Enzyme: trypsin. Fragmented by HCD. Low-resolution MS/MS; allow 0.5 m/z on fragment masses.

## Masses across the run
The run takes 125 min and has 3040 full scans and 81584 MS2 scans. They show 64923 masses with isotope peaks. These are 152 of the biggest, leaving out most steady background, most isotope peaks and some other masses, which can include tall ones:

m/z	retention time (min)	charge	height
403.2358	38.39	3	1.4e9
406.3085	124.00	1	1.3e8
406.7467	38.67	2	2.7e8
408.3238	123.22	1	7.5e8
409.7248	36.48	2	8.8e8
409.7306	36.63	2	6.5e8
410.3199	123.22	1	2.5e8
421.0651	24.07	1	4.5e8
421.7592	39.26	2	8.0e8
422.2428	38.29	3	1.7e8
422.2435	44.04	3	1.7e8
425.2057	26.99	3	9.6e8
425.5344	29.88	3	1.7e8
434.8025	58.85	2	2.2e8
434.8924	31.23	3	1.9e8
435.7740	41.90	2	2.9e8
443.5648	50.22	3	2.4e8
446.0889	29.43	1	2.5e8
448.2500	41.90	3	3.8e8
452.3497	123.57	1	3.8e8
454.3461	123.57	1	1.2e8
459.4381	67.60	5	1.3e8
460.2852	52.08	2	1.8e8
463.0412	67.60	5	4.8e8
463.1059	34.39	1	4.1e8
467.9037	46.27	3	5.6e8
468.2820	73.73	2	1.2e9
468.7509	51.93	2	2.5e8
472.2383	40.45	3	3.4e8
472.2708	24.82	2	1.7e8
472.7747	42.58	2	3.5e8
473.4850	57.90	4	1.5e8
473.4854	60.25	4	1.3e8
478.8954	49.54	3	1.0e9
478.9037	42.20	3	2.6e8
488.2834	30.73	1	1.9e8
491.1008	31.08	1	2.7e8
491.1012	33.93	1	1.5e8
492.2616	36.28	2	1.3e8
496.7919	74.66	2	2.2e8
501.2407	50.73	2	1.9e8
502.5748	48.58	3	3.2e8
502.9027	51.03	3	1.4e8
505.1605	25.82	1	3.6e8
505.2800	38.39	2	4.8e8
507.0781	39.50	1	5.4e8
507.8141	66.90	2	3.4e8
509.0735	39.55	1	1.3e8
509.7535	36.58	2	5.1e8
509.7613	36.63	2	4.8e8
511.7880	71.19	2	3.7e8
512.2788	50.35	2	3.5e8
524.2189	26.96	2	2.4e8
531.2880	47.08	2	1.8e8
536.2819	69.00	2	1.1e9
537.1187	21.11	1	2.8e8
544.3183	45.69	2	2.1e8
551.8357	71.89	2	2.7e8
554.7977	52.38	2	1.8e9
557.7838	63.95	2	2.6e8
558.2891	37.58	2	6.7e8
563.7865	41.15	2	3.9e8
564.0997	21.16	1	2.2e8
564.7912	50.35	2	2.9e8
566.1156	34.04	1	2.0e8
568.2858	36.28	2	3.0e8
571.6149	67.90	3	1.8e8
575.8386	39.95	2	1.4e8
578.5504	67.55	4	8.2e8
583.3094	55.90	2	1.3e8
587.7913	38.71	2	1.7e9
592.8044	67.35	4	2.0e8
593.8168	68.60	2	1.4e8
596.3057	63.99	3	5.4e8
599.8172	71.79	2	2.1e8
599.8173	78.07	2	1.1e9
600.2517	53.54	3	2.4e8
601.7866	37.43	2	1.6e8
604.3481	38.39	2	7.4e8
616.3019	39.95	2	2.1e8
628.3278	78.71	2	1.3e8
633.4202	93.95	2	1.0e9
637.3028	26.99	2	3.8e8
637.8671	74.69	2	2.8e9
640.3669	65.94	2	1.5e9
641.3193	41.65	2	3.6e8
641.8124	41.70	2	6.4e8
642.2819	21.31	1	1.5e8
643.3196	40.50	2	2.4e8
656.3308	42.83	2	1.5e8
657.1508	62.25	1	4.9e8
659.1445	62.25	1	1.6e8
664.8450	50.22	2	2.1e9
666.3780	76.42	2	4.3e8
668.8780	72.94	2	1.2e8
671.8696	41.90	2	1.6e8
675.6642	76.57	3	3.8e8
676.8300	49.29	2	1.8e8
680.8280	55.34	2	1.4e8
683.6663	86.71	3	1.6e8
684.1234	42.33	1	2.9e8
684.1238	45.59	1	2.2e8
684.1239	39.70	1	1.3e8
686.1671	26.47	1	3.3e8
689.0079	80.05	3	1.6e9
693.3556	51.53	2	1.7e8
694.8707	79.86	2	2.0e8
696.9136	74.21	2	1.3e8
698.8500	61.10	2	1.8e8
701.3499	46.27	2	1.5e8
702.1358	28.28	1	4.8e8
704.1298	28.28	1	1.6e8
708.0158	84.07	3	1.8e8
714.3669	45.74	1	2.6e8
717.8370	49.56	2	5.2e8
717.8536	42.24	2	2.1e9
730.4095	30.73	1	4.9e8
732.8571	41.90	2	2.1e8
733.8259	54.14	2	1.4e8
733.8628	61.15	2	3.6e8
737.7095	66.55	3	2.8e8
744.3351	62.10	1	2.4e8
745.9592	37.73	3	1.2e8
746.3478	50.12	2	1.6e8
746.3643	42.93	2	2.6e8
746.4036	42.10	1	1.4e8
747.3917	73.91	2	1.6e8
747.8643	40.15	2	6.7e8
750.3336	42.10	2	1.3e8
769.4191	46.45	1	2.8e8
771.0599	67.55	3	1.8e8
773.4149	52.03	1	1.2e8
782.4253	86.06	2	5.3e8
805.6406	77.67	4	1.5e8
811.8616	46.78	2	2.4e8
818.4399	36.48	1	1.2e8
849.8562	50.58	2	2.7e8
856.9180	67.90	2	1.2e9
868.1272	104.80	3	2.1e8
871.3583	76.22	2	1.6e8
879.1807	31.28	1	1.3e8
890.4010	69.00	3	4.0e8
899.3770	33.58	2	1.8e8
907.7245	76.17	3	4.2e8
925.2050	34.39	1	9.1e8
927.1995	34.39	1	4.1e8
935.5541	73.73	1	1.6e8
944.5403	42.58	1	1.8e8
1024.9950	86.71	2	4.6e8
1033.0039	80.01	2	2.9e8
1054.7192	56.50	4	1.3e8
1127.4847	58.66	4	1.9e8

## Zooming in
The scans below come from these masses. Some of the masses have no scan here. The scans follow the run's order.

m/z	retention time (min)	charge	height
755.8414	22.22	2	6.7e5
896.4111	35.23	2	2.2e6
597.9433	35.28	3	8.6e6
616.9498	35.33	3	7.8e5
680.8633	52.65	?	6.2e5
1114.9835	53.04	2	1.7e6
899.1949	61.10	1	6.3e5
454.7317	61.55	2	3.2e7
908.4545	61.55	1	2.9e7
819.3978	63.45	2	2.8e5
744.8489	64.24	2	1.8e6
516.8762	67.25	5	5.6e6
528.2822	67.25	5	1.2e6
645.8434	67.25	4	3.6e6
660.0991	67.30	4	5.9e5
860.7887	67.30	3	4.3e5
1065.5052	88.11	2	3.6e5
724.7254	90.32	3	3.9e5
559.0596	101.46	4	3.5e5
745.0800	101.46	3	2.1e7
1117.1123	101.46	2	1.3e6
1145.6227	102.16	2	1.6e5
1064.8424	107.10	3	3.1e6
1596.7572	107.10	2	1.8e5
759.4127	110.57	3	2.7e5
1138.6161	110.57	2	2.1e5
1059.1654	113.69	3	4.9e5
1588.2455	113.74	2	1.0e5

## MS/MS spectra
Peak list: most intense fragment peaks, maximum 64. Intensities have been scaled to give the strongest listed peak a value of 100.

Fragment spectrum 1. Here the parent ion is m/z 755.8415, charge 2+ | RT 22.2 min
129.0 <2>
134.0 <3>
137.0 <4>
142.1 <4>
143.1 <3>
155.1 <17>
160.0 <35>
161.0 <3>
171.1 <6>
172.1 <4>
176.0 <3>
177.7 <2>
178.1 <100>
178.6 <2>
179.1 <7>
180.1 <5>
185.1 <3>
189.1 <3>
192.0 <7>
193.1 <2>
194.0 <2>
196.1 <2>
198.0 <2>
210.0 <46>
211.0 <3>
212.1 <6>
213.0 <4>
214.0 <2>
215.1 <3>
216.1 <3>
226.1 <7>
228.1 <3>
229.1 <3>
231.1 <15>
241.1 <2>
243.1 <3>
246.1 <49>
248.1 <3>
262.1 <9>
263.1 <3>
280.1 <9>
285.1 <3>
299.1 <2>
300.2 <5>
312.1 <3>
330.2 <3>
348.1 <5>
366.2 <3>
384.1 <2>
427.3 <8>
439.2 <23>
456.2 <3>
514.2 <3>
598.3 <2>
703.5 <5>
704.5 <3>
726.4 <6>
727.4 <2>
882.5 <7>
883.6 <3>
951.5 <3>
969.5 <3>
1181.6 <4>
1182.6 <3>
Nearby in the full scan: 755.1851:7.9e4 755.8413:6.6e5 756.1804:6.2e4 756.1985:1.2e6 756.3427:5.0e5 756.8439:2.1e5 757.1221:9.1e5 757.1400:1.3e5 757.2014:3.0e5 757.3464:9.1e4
Ions assigned: 134.0 (y1); 231.1 (y2); 456.2 (y4); 882.5 (y8); 969.5 (y9); 1181.6 (y11); 172.1 (b3); 243.1 (b4); 330.2 (b5); 427.3 (b6); 726.4 (b9); 439.2 (y4-NH3); 951.5 (y9-H2O); 155.1 (b3-NH3); 312.1 (b5-H2O); 215.1 (a4); 514.2 (a7); 883.6 (y8 13C); 1182.6 (y11 13C)
ID: GGGASPDSPNSKPQPD (90%)

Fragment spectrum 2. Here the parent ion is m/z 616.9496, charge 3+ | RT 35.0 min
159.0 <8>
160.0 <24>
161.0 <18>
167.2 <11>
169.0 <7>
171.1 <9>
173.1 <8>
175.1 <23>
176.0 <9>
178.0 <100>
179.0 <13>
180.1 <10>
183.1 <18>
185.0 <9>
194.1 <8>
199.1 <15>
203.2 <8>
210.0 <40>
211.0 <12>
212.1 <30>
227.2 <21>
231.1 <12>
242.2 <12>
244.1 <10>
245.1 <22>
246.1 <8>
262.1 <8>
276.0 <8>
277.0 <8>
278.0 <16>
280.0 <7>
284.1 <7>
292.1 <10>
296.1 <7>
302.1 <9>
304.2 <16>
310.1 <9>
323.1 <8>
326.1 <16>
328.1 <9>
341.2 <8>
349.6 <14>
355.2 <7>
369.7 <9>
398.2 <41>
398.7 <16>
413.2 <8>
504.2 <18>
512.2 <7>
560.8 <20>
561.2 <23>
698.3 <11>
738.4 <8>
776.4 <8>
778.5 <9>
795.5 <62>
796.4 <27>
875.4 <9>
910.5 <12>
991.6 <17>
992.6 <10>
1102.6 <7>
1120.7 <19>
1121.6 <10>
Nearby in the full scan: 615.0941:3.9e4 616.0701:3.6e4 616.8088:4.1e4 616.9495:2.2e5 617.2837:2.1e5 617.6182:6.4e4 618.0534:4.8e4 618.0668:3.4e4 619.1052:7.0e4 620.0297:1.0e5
Ions assigned: 175.1 (y1); 304.2 (y2); 504.2 (y4); 698.3 (y5); 795.5 (y6); 398.2 (y6(2+)); 910.5 (y7); 512.2 (y8(2+)); 1120.7 (y9); 561.2 (y9(2+)); 212.1 (b3); 341.2 (b4); 1102.6 (y9-H2O); 194.1 (b3-H2O); 323.1 (b4-H2O); 796.4 (y6 13C); 1121.6 (y9 13C)
ID: GGPETEASPLDPH(+57.02)AEER (55%) or GGPETEASPLDPHAE(+57.02)ER (15%) or anything else (30%)
Positional isomers that this scan does not fully resolve.

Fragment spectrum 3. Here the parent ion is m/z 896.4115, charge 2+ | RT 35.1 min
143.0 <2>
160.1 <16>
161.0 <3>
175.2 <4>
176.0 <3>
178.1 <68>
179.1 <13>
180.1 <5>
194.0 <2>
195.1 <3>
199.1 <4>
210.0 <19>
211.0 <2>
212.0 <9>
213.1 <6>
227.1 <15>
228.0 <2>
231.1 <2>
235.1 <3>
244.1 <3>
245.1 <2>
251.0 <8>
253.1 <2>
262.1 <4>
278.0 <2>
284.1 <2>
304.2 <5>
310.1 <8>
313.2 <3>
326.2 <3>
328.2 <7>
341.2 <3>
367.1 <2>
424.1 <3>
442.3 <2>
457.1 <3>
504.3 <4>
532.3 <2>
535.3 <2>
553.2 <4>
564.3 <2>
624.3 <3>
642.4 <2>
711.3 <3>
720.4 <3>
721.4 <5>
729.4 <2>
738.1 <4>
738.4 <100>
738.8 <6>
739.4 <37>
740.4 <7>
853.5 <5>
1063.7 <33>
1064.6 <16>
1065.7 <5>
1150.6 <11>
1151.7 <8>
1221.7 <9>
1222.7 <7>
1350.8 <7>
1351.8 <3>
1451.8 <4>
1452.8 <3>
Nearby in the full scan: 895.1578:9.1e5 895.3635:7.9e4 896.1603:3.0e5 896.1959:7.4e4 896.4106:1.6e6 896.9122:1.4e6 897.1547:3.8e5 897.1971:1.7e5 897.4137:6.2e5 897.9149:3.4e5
Ions assigned: 175.2 (y1); 304.2 (y2); 504.3 (y4); 738.4 (y6); 853.5 (y7); 1063.7 (y9); 1150.6 (y10); 1221.7 (y11); 1350.8 (y12); 1451.8 (y13); 212.0 (b3); 341.2 (b4); 442.3 (b5); 642.4 (b7); 729.4 (b8); 1151.7 (b12); 720.4 (y6-H2O); 721.4 (y6-NH3); 553.2 (b6-H2O); 624.3 (b7-H2O); 313.2 (a4); 1064.6 (y9 13C); 1222.7 (y11 13C); 1351.8 (y12 13C); 1452.8 (y13 13C)
ID: GGPETEASPLDPHAEER (99%)

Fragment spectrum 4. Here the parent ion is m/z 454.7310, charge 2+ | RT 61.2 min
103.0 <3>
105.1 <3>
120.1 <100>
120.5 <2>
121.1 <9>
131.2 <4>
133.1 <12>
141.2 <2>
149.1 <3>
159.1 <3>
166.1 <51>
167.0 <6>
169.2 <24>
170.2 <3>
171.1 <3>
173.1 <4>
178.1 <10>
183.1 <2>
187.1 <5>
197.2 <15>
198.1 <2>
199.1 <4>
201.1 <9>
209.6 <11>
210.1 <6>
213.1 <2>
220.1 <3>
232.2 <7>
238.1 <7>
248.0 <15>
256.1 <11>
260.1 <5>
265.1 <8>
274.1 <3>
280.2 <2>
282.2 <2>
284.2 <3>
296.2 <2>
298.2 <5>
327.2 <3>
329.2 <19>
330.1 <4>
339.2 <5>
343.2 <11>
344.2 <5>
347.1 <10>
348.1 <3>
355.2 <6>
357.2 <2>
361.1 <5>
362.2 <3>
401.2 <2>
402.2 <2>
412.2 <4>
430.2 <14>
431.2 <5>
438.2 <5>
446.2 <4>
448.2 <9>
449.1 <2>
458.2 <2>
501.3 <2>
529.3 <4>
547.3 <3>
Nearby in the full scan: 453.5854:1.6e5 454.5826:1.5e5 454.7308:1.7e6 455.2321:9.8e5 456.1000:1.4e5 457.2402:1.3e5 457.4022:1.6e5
Ions assigned: 166.1 (y1); 265.1 (y2); 187.1 (b2); 347.1 (b3); 547.3 (b5); 169.2 (b2-H2O); 329.2 (b3-H2O); 529.3 (b5-H2O); 159.1 (a2); 120.1 (imm(F))
ID: VSC(+57.02)VTPVF (90%)

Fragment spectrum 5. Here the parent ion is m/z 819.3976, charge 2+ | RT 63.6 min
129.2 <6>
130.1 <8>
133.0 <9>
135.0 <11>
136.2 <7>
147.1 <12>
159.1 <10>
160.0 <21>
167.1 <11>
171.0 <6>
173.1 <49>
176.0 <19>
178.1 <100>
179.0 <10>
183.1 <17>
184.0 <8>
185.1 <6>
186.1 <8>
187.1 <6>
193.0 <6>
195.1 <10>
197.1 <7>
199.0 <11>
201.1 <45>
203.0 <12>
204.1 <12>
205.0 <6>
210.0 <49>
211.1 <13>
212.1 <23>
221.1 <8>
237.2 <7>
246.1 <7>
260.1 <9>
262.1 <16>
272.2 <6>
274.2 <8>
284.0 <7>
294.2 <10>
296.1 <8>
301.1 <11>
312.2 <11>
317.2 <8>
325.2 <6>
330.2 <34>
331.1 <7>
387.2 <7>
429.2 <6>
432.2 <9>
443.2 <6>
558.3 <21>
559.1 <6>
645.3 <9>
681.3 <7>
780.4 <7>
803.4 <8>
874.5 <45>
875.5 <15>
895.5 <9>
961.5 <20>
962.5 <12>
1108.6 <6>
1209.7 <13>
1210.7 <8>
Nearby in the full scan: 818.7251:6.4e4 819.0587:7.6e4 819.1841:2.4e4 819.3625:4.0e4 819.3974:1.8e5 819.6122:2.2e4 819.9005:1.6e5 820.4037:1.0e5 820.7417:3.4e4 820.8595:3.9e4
Ions assigned: 147.1 (y1); 204.1 (y2); 317.2 (y3); 432.2 (y4); 874.5 (y8); 961.5 (y9); 1108.6 (y10); 1209.7 (y11); 201.1 (b2); 330.2 (b3); 429.2 (b4); 129.2 (y1-H2O); 130.1 (y1-NH3); 186.1 (y2-H2O); 183.1 (b2-H2O); 312.2 (b3-H2O); 173.1 (a2); 875.5 (y8 13C); 1210.7 (y11 13C)
ID: SLEVTFSPTDEDIGK (99%)

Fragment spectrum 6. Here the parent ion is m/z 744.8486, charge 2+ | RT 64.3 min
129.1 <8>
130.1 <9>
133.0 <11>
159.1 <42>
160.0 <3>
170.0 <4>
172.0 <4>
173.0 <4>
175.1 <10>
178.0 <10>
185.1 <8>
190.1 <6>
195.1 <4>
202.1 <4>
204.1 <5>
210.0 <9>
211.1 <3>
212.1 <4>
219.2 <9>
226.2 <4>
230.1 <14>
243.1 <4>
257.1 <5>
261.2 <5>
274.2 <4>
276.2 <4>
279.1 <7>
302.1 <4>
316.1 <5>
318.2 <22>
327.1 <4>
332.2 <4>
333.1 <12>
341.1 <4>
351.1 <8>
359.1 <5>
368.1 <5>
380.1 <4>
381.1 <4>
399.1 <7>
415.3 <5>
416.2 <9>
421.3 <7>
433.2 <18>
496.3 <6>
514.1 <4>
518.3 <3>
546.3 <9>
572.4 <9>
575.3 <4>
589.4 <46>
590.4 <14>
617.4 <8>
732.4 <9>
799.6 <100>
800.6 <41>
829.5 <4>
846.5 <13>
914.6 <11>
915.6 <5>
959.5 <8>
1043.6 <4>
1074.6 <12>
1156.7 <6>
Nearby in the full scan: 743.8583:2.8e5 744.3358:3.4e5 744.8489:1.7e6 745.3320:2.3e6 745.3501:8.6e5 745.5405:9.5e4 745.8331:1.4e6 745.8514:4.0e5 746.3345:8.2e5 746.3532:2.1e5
Ions assigned: 175.1 (y1); 274.2 (y2); 421.3 (y3); 589.4 (y5); 799.6 (y7); 914.6 (y8); 1156.7 (y10); 173.0 (b2); 333.1 (b3); 575.3 (b5); 257.1 (y2-NH3); 572.4 (y5-NH3); 590.4 (y5 13C); 800.6 (y7 13C); 915.6 (y8 13C)
ID: DGC(+57.02)NQDPLPAFVR (99%)

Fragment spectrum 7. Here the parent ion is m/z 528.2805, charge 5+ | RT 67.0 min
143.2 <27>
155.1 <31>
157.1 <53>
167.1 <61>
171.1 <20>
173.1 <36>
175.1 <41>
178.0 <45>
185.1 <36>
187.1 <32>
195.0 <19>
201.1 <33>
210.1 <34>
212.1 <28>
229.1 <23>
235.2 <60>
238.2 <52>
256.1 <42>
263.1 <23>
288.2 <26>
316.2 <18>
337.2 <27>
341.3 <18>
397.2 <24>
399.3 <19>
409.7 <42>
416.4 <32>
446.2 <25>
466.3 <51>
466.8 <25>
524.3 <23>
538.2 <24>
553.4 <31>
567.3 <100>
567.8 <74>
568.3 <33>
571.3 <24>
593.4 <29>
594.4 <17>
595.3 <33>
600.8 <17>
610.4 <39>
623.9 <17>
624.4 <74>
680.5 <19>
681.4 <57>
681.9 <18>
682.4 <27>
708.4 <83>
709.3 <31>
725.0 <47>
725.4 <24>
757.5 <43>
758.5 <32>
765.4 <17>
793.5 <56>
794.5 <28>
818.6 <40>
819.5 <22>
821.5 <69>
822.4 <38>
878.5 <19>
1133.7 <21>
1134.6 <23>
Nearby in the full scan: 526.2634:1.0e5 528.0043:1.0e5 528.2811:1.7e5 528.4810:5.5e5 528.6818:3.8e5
Ions assigned: nothing assigned
ID: no peptide assigned

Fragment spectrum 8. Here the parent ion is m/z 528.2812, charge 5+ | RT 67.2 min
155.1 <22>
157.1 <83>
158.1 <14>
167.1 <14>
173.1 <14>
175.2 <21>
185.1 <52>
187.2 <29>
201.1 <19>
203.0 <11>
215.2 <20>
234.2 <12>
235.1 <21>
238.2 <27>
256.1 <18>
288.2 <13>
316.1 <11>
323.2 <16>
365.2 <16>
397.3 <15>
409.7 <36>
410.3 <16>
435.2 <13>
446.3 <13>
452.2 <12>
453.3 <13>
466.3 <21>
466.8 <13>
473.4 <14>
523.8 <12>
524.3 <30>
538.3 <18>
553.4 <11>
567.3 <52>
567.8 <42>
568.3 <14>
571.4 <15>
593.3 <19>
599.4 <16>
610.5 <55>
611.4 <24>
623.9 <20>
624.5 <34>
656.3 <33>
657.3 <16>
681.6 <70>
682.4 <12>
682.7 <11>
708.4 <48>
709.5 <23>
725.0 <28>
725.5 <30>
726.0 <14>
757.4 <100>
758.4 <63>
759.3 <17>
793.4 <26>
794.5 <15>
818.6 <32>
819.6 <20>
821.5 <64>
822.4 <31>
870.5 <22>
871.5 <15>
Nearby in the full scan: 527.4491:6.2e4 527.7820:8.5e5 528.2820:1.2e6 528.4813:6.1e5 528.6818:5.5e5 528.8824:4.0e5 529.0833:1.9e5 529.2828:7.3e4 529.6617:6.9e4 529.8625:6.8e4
Ions assigned: 175.2 (y1); 288.2 (y2); 553.4 (y4); 624.5 (y5); 818.6 (y6); 681.6 (y11(2+)); 725.0 (y12(2+)); 365.2 (b4); 593.3 (b6); 708.4 (b7); 821.5 (b8); 157.1 (y1-H2O); 709.5 (b7 13C); 819.6 (y6 13C); 822.4 (b8 13C)
ID: AVGHLDDLPGTLSDLSDLH(+57.02)AHKLR (70%) or AVGHLDDLPGTLSDLSDLHAH(+57.02)KLR (5%) or anything else (25%)
Positional isomers that this scan does not fully resolve.

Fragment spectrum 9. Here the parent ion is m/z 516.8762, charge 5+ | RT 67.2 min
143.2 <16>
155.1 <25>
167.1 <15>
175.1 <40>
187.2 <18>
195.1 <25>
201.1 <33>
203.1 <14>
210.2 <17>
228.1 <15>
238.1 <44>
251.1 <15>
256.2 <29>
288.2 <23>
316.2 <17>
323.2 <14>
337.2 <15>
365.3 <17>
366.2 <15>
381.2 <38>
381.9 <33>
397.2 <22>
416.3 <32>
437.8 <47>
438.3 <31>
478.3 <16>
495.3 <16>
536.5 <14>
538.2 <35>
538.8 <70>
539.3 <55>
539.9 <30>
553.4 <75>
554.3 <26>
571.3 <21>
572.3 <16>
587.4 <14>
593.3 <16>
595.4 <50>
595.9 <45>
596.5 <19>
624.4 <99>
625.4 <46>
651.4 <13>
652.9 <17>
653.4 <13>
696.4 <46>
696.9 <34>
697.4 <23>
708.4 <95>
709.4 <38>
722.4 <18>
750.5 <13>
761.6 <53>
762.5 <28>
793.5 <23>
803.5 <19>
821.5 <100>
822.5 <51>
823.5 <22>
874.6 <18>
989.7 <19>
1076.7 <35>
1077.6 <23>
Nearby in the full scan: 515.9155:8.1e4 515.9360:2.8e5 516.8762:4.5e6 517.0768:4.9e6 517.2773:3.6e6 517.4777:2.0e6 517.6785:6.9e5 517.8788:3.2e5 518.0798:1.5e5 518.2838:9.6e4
Ions assigned: 175.1 (y1); 288.2 (y2); 416.3 (y3); 553.4 (y4); 624.4 (y5); 761.6 (y6); 874.6 (y7); 437.8 (y7(2+)); 989.7 (y8); 495.3 (y8(2+)); 1076.7 (y9); 652.9 (y11(2+)); 228.1 (b3); 365.3 (b4); 478.3 (b5); 593.3 (b6); 708.4 (b7); 821.5 (b8); 595.4 (b12(2+)); 210.2 (b3-H2O); 143.2 (a2); 337.2 (a4); 538.8 (b11(2+) or y9(2+)); 696.4 (y12(2+) or b14(2+)); 803.5 (y14(2+) or b8-H2O); 554.3 (y4 13C); 625.4 (y5 13C); 709.4 (b7 13C); 762.5 (y6 13C); 822.5 (b8 13C); 1077.6 (y9 13C)
ID: AVGHLDDLPGTLSDLSDLHAHKLR (99%)

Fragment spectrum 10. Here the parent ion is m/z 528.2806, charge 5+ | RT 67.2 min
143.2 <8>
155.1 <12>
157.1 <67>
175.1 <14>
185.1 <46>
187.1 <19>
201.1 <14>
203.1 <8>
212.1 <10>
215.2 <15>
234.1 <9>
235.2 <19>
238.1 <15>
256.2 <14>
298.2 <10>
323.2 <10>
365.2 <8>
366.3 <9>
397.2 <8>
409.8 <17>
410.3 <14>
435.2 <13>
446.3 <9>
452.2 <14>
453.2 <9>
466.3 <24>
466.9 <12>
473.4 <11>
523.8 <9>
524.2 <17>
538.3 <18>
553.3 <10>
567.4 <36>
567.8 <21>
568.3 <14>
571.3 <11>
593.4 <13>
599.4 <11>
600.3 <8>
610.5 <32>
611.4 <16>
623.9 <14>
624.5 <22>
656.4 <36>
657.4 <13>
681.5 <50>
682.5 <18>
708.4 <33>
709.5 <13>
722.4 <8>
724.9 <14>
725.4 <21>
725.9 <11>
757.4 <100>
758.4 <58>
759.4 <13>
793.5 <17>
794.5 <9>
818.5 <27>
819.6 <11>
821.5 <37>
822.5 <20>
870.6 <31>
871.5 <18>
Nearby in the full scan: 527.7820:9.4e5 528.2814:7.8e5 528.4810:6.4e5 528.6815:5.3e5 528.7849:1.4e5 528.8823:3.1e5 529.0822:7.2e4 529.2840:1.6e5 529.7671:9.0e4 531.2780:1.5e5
Compared with scan 9, this peptide measures about 57.02 Da heavier. Recurring here: that scan's b4, b6, b7, b8, y1, y4 and y5. Moved by the same mass, divided by the ion's charge: scan 9's y6 to 818.5, y11(2+) to 681.5.
Ions assigned: 175.1 (y1); 553.3 (y4); 624.5 (y5); 818.5 (y6); 567.4 (y9(2+)); 681.5 (y11(2+)); 724.9 (y12(2+)); 365.2 (b4); 593.4 (b6); 708.4 (b7); 821.5 (b8); 157.1 (y1-H2O); 143.2 (a2); 709.5 (b7 13C); 819.6 (y6 13C); 822.5 (b8 13C)
ID: AVGHLDDLPGTLSDLSDLH(+57.02)AHKLR (55%) or AVGHLDDLPGTLSDLSDLHAH(+57.02)KLR (10%) or AVGHLDDLPGTLSDLSDLHAHK(+57.02)LR (10%) or anything else (25%)
Positional isomers that this scan does not fully resolve.

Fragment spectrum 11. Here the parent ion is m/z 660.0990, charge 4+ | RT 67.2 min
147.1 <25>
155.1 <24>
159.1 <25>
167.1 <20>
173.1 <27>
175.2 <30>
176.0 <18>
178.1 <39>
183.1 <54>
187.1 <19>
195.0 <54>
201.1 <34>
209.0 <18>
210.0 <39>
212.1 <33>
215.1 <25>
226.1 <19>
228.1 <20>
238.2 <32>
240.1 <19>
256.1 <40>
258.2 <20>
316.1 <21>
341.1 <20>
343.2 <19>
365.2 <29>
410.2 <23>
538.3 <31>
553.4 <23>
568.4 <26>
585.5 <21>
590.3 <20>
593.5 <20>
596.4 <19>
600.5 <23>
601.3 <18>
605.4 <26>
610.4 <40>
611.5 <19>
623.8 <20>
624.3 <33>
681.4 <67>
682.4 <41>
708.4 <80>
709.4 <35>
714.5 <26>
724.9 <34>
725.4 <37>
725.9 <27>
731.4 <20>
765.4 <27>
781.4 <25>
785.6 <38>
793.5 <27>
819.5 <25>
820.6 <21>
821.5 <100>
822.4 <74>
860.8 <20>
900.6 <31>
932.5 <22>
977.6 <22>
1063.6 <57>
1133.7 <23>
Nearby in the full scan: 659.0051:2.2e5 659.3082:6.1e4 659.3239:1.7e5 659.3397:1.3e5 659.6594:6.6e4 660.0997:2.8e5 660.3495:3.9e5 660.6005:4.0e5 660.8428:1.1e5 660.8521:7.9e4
Ions assigned: 175.2 (y1); 553.4 (y4); 624.3 (y5); 1133.7 (y9); 681.4 (y11(2+)); 724.9 (y12(2+)); 781.4 (y13(2+)); 860.8 (y15(2+)); 228.1 (b3); 365.2 (b4); 183.1 (b4(2+)); 593.5 (b6); 708.4 (b7); 821.5 (b8); 793.5 (a8); 709.4 (b7 13C)
ID: AVGHLDDLPGTLSDLSDLH(+57.02)AHKLR (50%) or AVGHLDDLPGTLSDLSDLHAH(+57.02)KLR (15%) or AVGHLDDLPGTLSDLSD(+57.02)LHAHKLR (5%) or anything else (30%)
Positional isomers that this scan does not fully resolve.

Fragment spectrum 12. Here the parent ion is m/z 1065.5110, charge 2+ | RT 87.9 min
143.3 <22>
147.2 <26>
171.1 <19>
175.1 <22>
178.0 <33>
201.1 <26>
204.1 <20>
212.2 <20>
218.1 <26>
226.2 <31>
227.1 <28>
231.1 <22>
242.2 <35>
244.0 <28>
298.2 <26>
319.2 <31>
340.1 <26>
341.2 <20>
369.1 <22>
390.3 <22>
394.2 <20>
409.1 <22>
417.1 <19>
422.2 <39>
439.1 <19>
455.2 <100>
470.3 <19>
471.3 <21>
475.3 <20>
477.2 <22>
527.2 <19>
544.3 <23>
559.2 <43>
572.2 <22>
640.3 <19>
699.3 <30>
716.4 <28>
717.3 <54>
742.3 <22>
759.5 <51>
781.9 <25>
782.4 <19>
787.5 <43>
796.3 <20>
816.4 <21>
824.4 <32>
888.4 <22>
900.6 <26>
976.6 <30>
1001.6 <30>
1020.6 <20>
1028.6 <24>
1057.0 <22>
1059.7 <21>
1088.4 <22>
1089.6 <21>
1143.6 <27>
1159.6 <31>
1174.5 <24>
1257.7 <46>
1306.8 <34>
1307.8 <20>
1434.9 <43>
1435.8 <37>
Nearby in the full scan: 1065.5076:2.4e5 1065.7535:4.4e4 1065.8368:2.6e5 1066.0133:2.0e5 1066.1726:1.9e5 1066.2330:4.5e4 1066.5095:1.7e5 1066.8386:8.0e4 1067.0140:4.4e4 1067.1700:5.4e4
Ions assigned: 147.2 (y1); 422.2 (y3); 559.2 (y4); 888.4 (y7); 1001.6 (y8); 1088.4 (y9); 1159.6 (y10); 1306.8 (y11); 1434.9 (y13); 781.9 (y14(2+)); 340.1 (b3); 455.2 (b4); 824.4 (b8); 796.3 (a8); 1307.8 (y11 13C); 1435.8 (y13 13C)
ID: (-17.03)-QLDDLKGAFASLSELHC(+57.02)DK (98%)

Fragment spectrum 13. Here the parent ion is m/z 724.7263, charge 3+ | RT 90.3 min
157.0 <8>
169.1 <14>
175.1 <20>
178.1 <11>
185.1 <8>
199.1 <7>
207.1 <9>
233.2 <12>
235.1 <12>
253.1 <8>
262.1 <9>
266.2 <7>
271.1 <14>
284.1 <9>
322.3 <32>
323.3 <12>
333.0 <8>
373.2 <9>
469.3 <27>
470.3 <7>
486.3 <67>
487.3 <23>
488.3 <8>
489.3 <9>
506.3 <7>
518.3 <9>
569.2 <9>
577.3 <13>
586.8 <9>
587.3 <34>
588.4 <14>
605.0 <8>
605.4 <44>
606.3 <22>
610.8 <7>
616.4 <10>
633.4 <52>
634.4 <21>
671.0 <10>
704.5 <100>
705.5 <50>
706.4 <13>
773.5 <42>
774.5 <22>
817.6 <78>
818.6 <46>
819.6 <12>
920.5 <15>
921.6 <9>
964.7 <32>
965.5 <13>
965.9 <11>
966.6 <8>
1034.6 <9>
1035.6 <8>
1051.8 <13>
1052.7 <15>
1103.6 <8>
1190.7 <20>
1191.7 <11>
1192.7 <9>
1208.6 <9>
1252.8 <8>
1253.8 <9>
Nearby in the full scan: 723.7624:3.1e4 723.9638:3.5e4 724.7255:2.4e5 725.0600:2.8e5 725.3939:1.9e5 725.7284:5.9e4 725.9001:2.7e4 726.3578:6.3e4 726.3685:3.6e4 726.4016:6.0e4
Ions assigned: 175.1 (y1); 486.3 (y4); 633.4 (y5); 704.5 (y6); 817.6 (y7); 964.7 (y8); 1252.8 (y12); 185.1 (b2); 322.3 (b3); 506.3 (b5); 605.4 (b6); 773.5 (b8); 920.5 (b9); 489.3 (b10(2+)); 1034.6 (b11); 1208.6 (b13); 605.0 (b13(2+)); 587.3 (b6-H2O); 1103.6 (b12-H2O); 487.3 (y4 13C); 588.4 (b6-H2O 13C); 606.3 (b6 13C); 634.4 (y5 13C); 705.5 (y6 13C); 774.5 (b8 13C); 818.6 (y7 13C); 921.6 (b9 13C); 965.5 (y8 13C)
ID: ALHPSVPAFGGSSFLAFPTLR (99%)

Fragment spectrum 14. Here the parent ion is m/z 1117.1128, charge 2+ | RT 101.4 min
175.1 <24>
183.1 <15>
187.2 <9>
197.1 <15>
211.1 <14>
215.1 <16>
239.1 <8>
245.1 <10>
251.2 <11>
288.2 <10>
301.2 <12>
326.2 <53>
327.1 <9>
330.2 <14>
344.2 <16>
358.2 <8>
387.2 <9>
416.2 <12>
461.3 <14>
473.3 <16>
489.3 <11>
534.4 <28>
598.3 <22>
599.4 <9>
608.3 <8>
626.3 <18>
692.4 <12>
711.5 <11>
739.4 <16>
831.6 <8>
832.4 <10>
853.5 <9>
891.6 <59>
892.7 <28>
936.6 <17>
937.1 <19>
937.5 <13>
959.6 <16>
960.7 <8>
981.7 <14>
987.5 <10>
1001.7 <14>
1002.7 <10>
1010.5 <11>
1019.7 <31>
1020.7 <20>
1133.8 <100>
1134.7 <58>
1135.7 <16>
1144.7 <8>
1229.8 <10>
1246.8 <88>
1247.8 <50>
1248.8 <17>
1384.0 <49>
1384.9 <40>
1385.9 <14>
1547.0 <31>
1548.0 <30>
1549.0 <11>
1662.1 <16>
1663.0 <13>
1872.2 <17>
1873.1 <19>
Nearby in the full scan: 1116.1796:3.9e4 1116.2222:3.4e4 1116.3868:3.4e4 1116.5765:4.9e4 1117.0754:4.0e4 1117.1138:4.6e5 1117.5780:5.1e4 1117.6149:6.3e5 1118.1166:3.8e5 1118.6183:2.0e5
Ions assigned: 175.1 (y1); 288.2 (y2); 387.2 (y3); 534.4 (y4); 891.6 (y7); 1019.7 (y8); 1133.8 (y9); 1246.8 (y10); 1384.0 (y11); 692.4 (y11(2+)); 1547.0 (y12); 1662.1 (y13); 831.6 (y13(2+)); 1872.2 (y15); 936.6 (y15(2+)); 1010.5 (y16(2+)); 215.1 (b2); 987.5 (b8); 608.3 (b10(2+)); 1001.7 (y8-H2O); 1229.8 (y10-NH3); 197.1 (b2-H2O); 344.2 (b3-H2O); 832.4 (b7-H2O); 187.2 (a2); 959.6 (a8); 892.7 (y7 13C); 1020.7 (y8 13C); 1134.7 (y9 13C); 1247.8 (y10 13C); 1384.9 (y11 13C); 1548.0 (y12 13C); 1663.0 (y13 13C); 1873.1 (y15 13C)
ID: LTFPLDYHLNQPFIFVLR (85%) or LTFPLDYHLNQPFLFVLR (10%)
These differ only by I and L, which have the same mass.

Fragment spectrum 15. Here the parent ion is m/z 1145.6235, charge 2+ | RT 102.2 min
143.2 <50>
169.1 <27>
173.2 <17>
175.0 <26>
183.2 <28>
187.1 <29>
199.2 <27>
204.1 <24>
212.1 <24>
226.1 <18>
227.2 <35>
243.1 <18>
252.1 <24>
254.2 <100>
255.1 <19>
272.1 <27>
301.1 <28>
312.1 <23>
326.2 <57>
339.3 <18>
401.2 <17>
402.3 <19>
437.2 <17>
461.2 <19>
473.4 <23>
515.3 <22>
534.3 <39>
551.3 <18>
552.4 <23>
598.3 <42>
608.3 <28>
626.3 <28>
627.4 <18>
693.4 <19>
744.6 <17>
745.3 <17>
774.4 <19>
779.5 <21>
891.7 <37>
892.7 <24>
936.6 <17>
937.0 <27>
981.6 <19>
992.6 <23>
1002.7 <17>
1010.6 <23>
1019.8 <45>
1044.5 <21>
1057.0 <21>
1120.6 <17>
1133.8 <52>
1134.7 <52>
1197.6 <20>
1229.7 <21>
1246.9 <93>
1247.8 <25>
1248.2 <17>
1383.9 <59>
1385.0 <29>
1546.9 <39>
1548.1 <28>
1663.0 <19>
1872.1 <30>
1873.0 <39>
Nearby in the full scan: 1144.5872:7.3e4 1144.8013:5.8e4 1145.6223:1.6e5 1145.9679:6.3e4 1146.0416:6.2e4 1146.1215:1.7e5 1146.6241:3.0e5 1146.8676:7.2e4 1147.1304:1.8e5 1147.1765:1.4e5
Ions assigned: 534.3 (y4); 891.7 (y7); 1019.8 (y8); 1133.8 (y9); 1246.9 (y10); 1383.9 (y11); 1546.9 (y12); 1872.1 (y15); 936.6 (y15(2+)); 272.1 (b2); 744.6 (b6); 1044.5 (b8); 1002.7 (y8-NH3); 1229.7 (y10-NH3); 254.2 (b2-H2O); 401.2 (b3-H2O); 402.3 (b3-NH3); 143.2 (a1); 892.7 (y7 13C); 1247.8 (y10 13C); 1385.0 (y11 13C); 1548.1 (y12 13C); 1873.0 (y15 13C)
ID: (+57.02)-LTFPLDYHLNQPFIFVLR (45%) or anything else (55%)

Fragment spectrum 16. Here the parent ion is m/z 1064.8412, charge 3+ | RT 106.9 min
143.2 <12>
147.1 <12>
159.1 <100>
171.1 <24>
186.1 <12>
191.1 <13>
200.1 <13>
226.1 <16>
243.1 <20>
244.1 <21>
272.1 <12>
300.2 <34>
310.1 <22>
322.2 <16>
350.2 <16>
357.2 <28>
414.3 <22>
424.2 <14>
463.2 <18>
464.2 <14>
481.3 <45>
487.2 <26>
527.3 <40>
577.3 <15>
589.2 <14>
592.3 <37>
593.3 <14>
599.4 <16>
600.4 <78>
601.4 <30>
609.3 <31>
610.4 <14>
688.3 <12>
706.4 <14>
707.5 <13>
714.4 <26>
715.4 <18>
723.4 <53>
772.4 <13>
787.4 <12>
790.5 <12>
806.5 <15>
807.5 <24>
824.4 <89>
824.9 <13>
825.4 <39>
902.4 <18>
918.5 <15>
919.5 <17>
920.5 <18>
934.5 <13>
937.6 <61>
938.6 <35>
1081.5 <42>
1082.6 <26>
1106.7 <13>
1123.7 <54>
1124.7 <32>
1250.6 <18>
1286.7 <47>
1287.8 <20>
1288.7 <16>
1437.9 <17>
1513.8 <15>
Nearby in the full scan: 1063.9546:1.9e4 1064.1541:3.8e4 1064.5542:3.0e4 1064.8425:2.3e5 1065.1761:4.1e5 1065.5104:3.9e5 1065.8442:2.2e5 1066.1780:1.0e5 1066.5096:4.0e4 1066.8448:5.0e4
Ions assigned: 147.1 (y1); 310.1 (y2); 424.2 (y3); 481.3 (y4); 609.3 (y5); 723.4 (y6); 824.4 (y7); 937.6 (y8); 1123.7 (y9); 1286.7 (y10); 1513.8 (y12); 186.1 (b2); 918.5 (b9); 1081.5 (b10); 463.2 (y4-H2O); 706.4 (y6-NH3); 806.5 (y7-H2O); 807.5 (y7-NH3); 919.5 (y8-H2O); 920.5 (y8-NH3); 487.2 (b5-NH3); 599.4 (b6-H2O); 714.4 (b7-H2O); 772.4 (b8-NH3); 1250.6 (b11-NH3); 159.1 (imm(W)); 610.4 (y5 13C); 938.6 (y8 13C); 1082.6 (b10 13C); 1124.7 (y9 13C); 1287.8 (y10 13C)
ID: QGFGNIDGEYWLGLENIYWLTNQGNYK (99%)

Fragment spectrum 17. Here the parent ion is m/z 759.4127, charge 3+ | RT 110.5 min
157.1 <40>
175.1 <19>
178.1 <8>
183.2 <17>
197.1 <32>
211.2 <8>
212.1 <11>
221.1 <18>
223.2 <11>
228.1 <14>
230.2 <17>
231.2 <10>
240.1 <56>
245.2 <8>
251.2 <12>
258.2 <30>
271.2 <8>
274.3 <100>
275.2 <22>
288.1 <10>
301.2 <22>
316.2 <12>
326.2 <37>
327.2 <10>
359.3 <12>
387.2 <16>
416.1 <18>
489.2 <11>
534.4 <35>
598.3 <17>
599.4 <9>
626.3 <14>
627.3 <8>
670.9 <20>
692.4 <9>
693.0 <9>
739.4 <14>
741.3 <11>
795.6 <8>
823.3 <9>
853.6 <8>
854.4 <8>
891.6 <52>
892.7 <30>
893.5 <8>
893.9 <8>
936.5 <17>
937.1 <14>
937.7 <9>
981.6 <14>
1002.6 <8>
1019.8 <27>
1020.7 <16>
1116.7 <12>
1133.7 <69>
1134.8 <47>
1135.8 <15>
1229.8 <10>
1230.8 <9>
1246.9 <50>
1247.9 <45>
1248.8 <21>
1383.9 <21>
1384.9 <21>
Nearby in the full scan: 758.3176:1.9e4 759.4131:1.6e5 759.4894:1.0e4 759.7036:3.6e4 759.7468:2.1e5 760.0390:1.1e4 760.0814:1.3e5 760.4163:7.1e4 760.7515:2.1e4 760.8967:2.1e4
Relative to scan 14, the neutral mass is about 43.01 Da heavier. Recurring here: that scan's y2, y4, y7, y8, y9, y10, y11 and y11(2+). Moved by the same mass: scan 14's b2 to 258.2.
Ions assigned: 175.1 (y1); 288.1 (y2); 534.4 (y4); 891.6 (y7); 1019.8 (y8); 1133.7 (y9); 1246.9 (y10); 1383.9 (y11); 692.4 (y11(2+)); 157.1 (b1); 258.2 (b2); 271.2 (y2-NH3); 1116.7 (y9-NH3); 240.1 (b2-H2O); 230.2 (a2); 387.2 (y3 or b3-H2O); 936.5 (y15(2+) or b15-H2O(2+)); 1002.6 (y8-NH3 or a8); 892.7 (y7 13C); 1020.7 (y8 13C); 1134.8 (y9 13C); 1247.9 (y10 13C); 1384.9 (y11 13C)
ID: (+43.01)-LTFPLDYHLNQPFIFVLR (85%) or anything else (15%)

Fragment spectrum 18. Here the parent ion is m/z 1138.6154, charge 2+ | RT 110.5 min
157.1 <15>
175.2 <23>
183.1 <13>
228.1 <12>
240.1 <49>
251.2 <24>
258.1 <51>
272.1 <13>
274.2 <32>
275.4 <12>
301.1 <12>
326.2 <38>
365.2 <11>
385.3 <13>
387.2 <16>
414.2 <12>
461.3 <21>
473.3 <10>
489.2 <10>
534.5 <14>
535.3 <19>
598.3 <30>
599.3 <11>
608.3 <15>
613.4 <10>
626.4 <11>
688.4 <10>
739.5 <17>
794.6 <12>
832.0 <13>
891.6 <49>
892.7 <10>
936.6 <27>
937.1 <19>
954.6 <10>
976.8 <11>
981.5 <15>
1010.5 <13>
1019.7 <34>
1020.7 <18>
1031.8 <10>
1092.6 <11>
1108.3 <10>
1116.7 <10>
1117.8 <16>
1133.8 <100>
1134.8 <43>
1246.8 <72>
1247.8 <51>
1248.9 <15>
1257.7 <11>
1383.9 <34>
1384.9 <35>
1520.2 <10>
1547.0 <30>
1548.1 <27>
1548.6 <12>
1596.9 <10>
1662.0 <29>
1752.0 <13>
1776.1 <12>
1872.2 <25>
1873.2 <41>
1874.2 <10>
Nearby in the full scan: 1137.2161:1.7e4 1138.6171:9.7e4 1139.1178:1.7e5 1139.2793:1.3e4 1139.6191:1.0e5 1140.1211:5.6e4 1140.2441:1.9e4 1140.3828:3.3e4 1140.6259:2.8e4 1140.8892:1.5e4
The same neutral mass as scan 17, in a different charge state and at about the same time. Shared peaks include scan 17's b2, y1, y4, y7, y8, y9, y10 and y11.
Ions assigned: 175.2 (y1); 534.5 (y4); 794.6 (y6); 891.6 (y7); 1019.7 (y8); 1133.8 (y9); 1246.8 (y10); 1383.9 (y11); 1547.0 (y12); 1662.0 (y13); 1872.2 (y15); 157.1 (b1); 258.1 (b2); 1257.7 (b10); 1116.7 (y9-NH3); 240.1 (b2-H2O); 387.2 (b3-H2O); 936.6 (y15(2+) or b15-H2O(2+)); 892.7 (y7 13C); 1020.7 (y8 13C); 1134.8 (y9 13C); 1247.8 (y10 13C); 1384.9 (y11 13C); 1548.1 (y12 13C)
ID: (+43.01)-LTFPLDYHLNQPFIFVLR (80%) or anything else (20%)

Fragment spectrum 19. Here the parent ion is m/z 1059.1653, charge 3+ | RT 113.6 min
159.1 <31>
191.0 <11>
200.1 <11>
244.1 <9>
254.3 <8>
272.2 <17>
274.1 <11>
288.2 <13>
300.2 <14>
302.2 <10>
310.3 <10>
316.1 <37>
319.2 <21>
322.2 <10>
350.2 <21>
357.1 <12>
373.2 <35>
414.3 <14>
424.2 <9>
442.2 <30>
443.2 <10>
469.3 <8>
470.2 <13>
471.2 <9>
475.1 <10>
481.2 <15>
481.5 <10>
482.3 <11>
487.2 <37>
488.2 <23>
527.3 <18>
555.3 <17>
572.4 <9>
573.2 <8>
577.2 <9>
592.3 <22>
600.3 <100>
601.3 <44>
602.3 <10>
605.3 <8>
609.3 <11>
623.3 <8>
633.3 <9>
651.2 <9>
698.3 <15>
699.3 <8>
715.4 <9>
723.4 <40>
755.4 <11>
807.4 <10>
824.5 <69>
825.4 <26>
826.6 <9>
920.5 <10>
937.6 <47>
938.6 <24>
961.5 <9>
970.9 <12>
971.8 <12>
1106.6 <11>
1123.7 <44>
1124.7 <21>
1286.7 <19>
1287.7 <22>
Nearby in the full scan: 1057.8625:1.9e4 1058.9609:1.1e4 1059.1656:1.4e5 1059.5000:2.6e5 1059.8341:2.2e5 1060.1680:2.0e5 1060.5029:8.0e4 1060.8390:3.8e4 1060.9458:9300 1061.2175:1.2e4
Against scan 16, the neutral mass is about 17.03 Da lighter. The peaks in common include that scan's y3, y4, y5, y6, y7, y8, y9 and y10.
Ions assigned: 310.3 (y2); 424.2 (y3); 481.2 (y4); 609.3 (y5); 723.4 (y6); 824.5 (y7); 937.6 (y8); 1123.7 (y9); 1286.7 (y10); 316.1 (b3); 373.2 (b4); 487.2 (b5); 600.3 (b6); 715.4 (b7); 592.3 (y5-NH3); 807.4 (y7-NH3); 920.5 (y8-NH3); 470.2 (b5-NH3); 698.3 (b7-NH3); 755.4 (b8-NH3); 288.2 (a3); 469.3 (y8(2+) or b5-H2O); 159.1 (imm(W)); 601.3 (b6 13C); 699.3 (b7-NH3 13C); 825.4 (y7 13C); 938.6 (y8 13C); 1124.7 (y9 13C)
ID: (-17.03)-QGFGNIDGEYWLGLENIYWLTNQGNYK (99%)

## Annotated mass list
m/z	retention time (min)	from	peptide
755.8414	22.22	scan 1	GGGASPDSPNSKPQPD
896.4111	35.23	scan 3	GGPETEASPLDPHAEER
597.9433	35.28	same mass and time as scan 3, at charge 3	GGPETEASPLDPHAEER
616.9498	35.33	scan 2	GGPETEASPLDPH(+57.02)AEER (uncertain)
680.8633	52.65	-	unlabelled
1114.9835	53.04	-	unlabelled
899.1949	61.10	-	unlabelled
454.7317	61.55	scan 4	VSC(+57.02)VTPVF
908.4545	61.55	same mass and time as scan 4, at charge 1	VSC(+57.02)VTPVF
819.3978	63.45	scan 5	SLEVTFSPTDEDIGK
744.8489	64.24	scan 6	DGC(+57.02)NQDPLPAFVR
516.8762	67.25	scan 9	AVGHLDDLPGTLSDLSDLHAHKLR
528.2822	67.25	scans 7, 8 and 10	AVGHLDDLPGTLSDLSDLH(+57.02)AHKLR (uncertain)
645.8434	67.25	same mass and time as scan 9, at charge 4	AVGHLDDLPGTLSDLSDLHAHKLR
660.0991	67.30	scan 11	AVGHLDDLPGTLSDLSDLH(+57.02)AHKLR (only a guess)
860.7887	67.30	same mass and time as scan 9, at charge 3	AVGHLDDLPGTLSDLSDLHAHKLR
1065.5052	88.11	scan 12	(-17.03)-QLDDLKGAFASLSELHC(+57.02)DK
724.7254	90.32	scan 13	ALHPSVPAFGGSSFLAFPTLR
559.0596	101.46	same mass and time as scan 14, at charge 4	LTFPLDYHLNQPFIFVLR
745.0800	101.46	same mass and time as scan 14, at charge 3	LTFPLDYHLNQPFIFVLR
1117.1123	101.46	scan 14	LTFPLDYHLNQPFIFVLR
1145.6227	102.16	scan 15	(+57.02)-LTFPLDYHLNQPFIFVLR (only a guess)
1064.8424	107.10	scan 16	QGFGNIDGEYWLGLENIYWLTNQGNYK
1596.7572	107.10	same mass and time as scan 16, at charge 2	QGFGNIDGEYWLGLENIYWLTNQGNYK
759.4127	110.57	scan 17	(+43.01)-LTFPLDYHLNQPFIFVLR
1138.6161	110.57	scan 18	(+43.01)-LTFPLDYHLNQPFIFVLR (uncertain)
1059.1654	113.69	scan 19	(-17.03)-QGFGNIDGEYWLGLENIYWLTNQGNYK
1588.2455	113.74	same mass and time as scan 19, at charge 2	(-17.03)-QGFGNIDGEYWLGLENIYWLTNQGNYK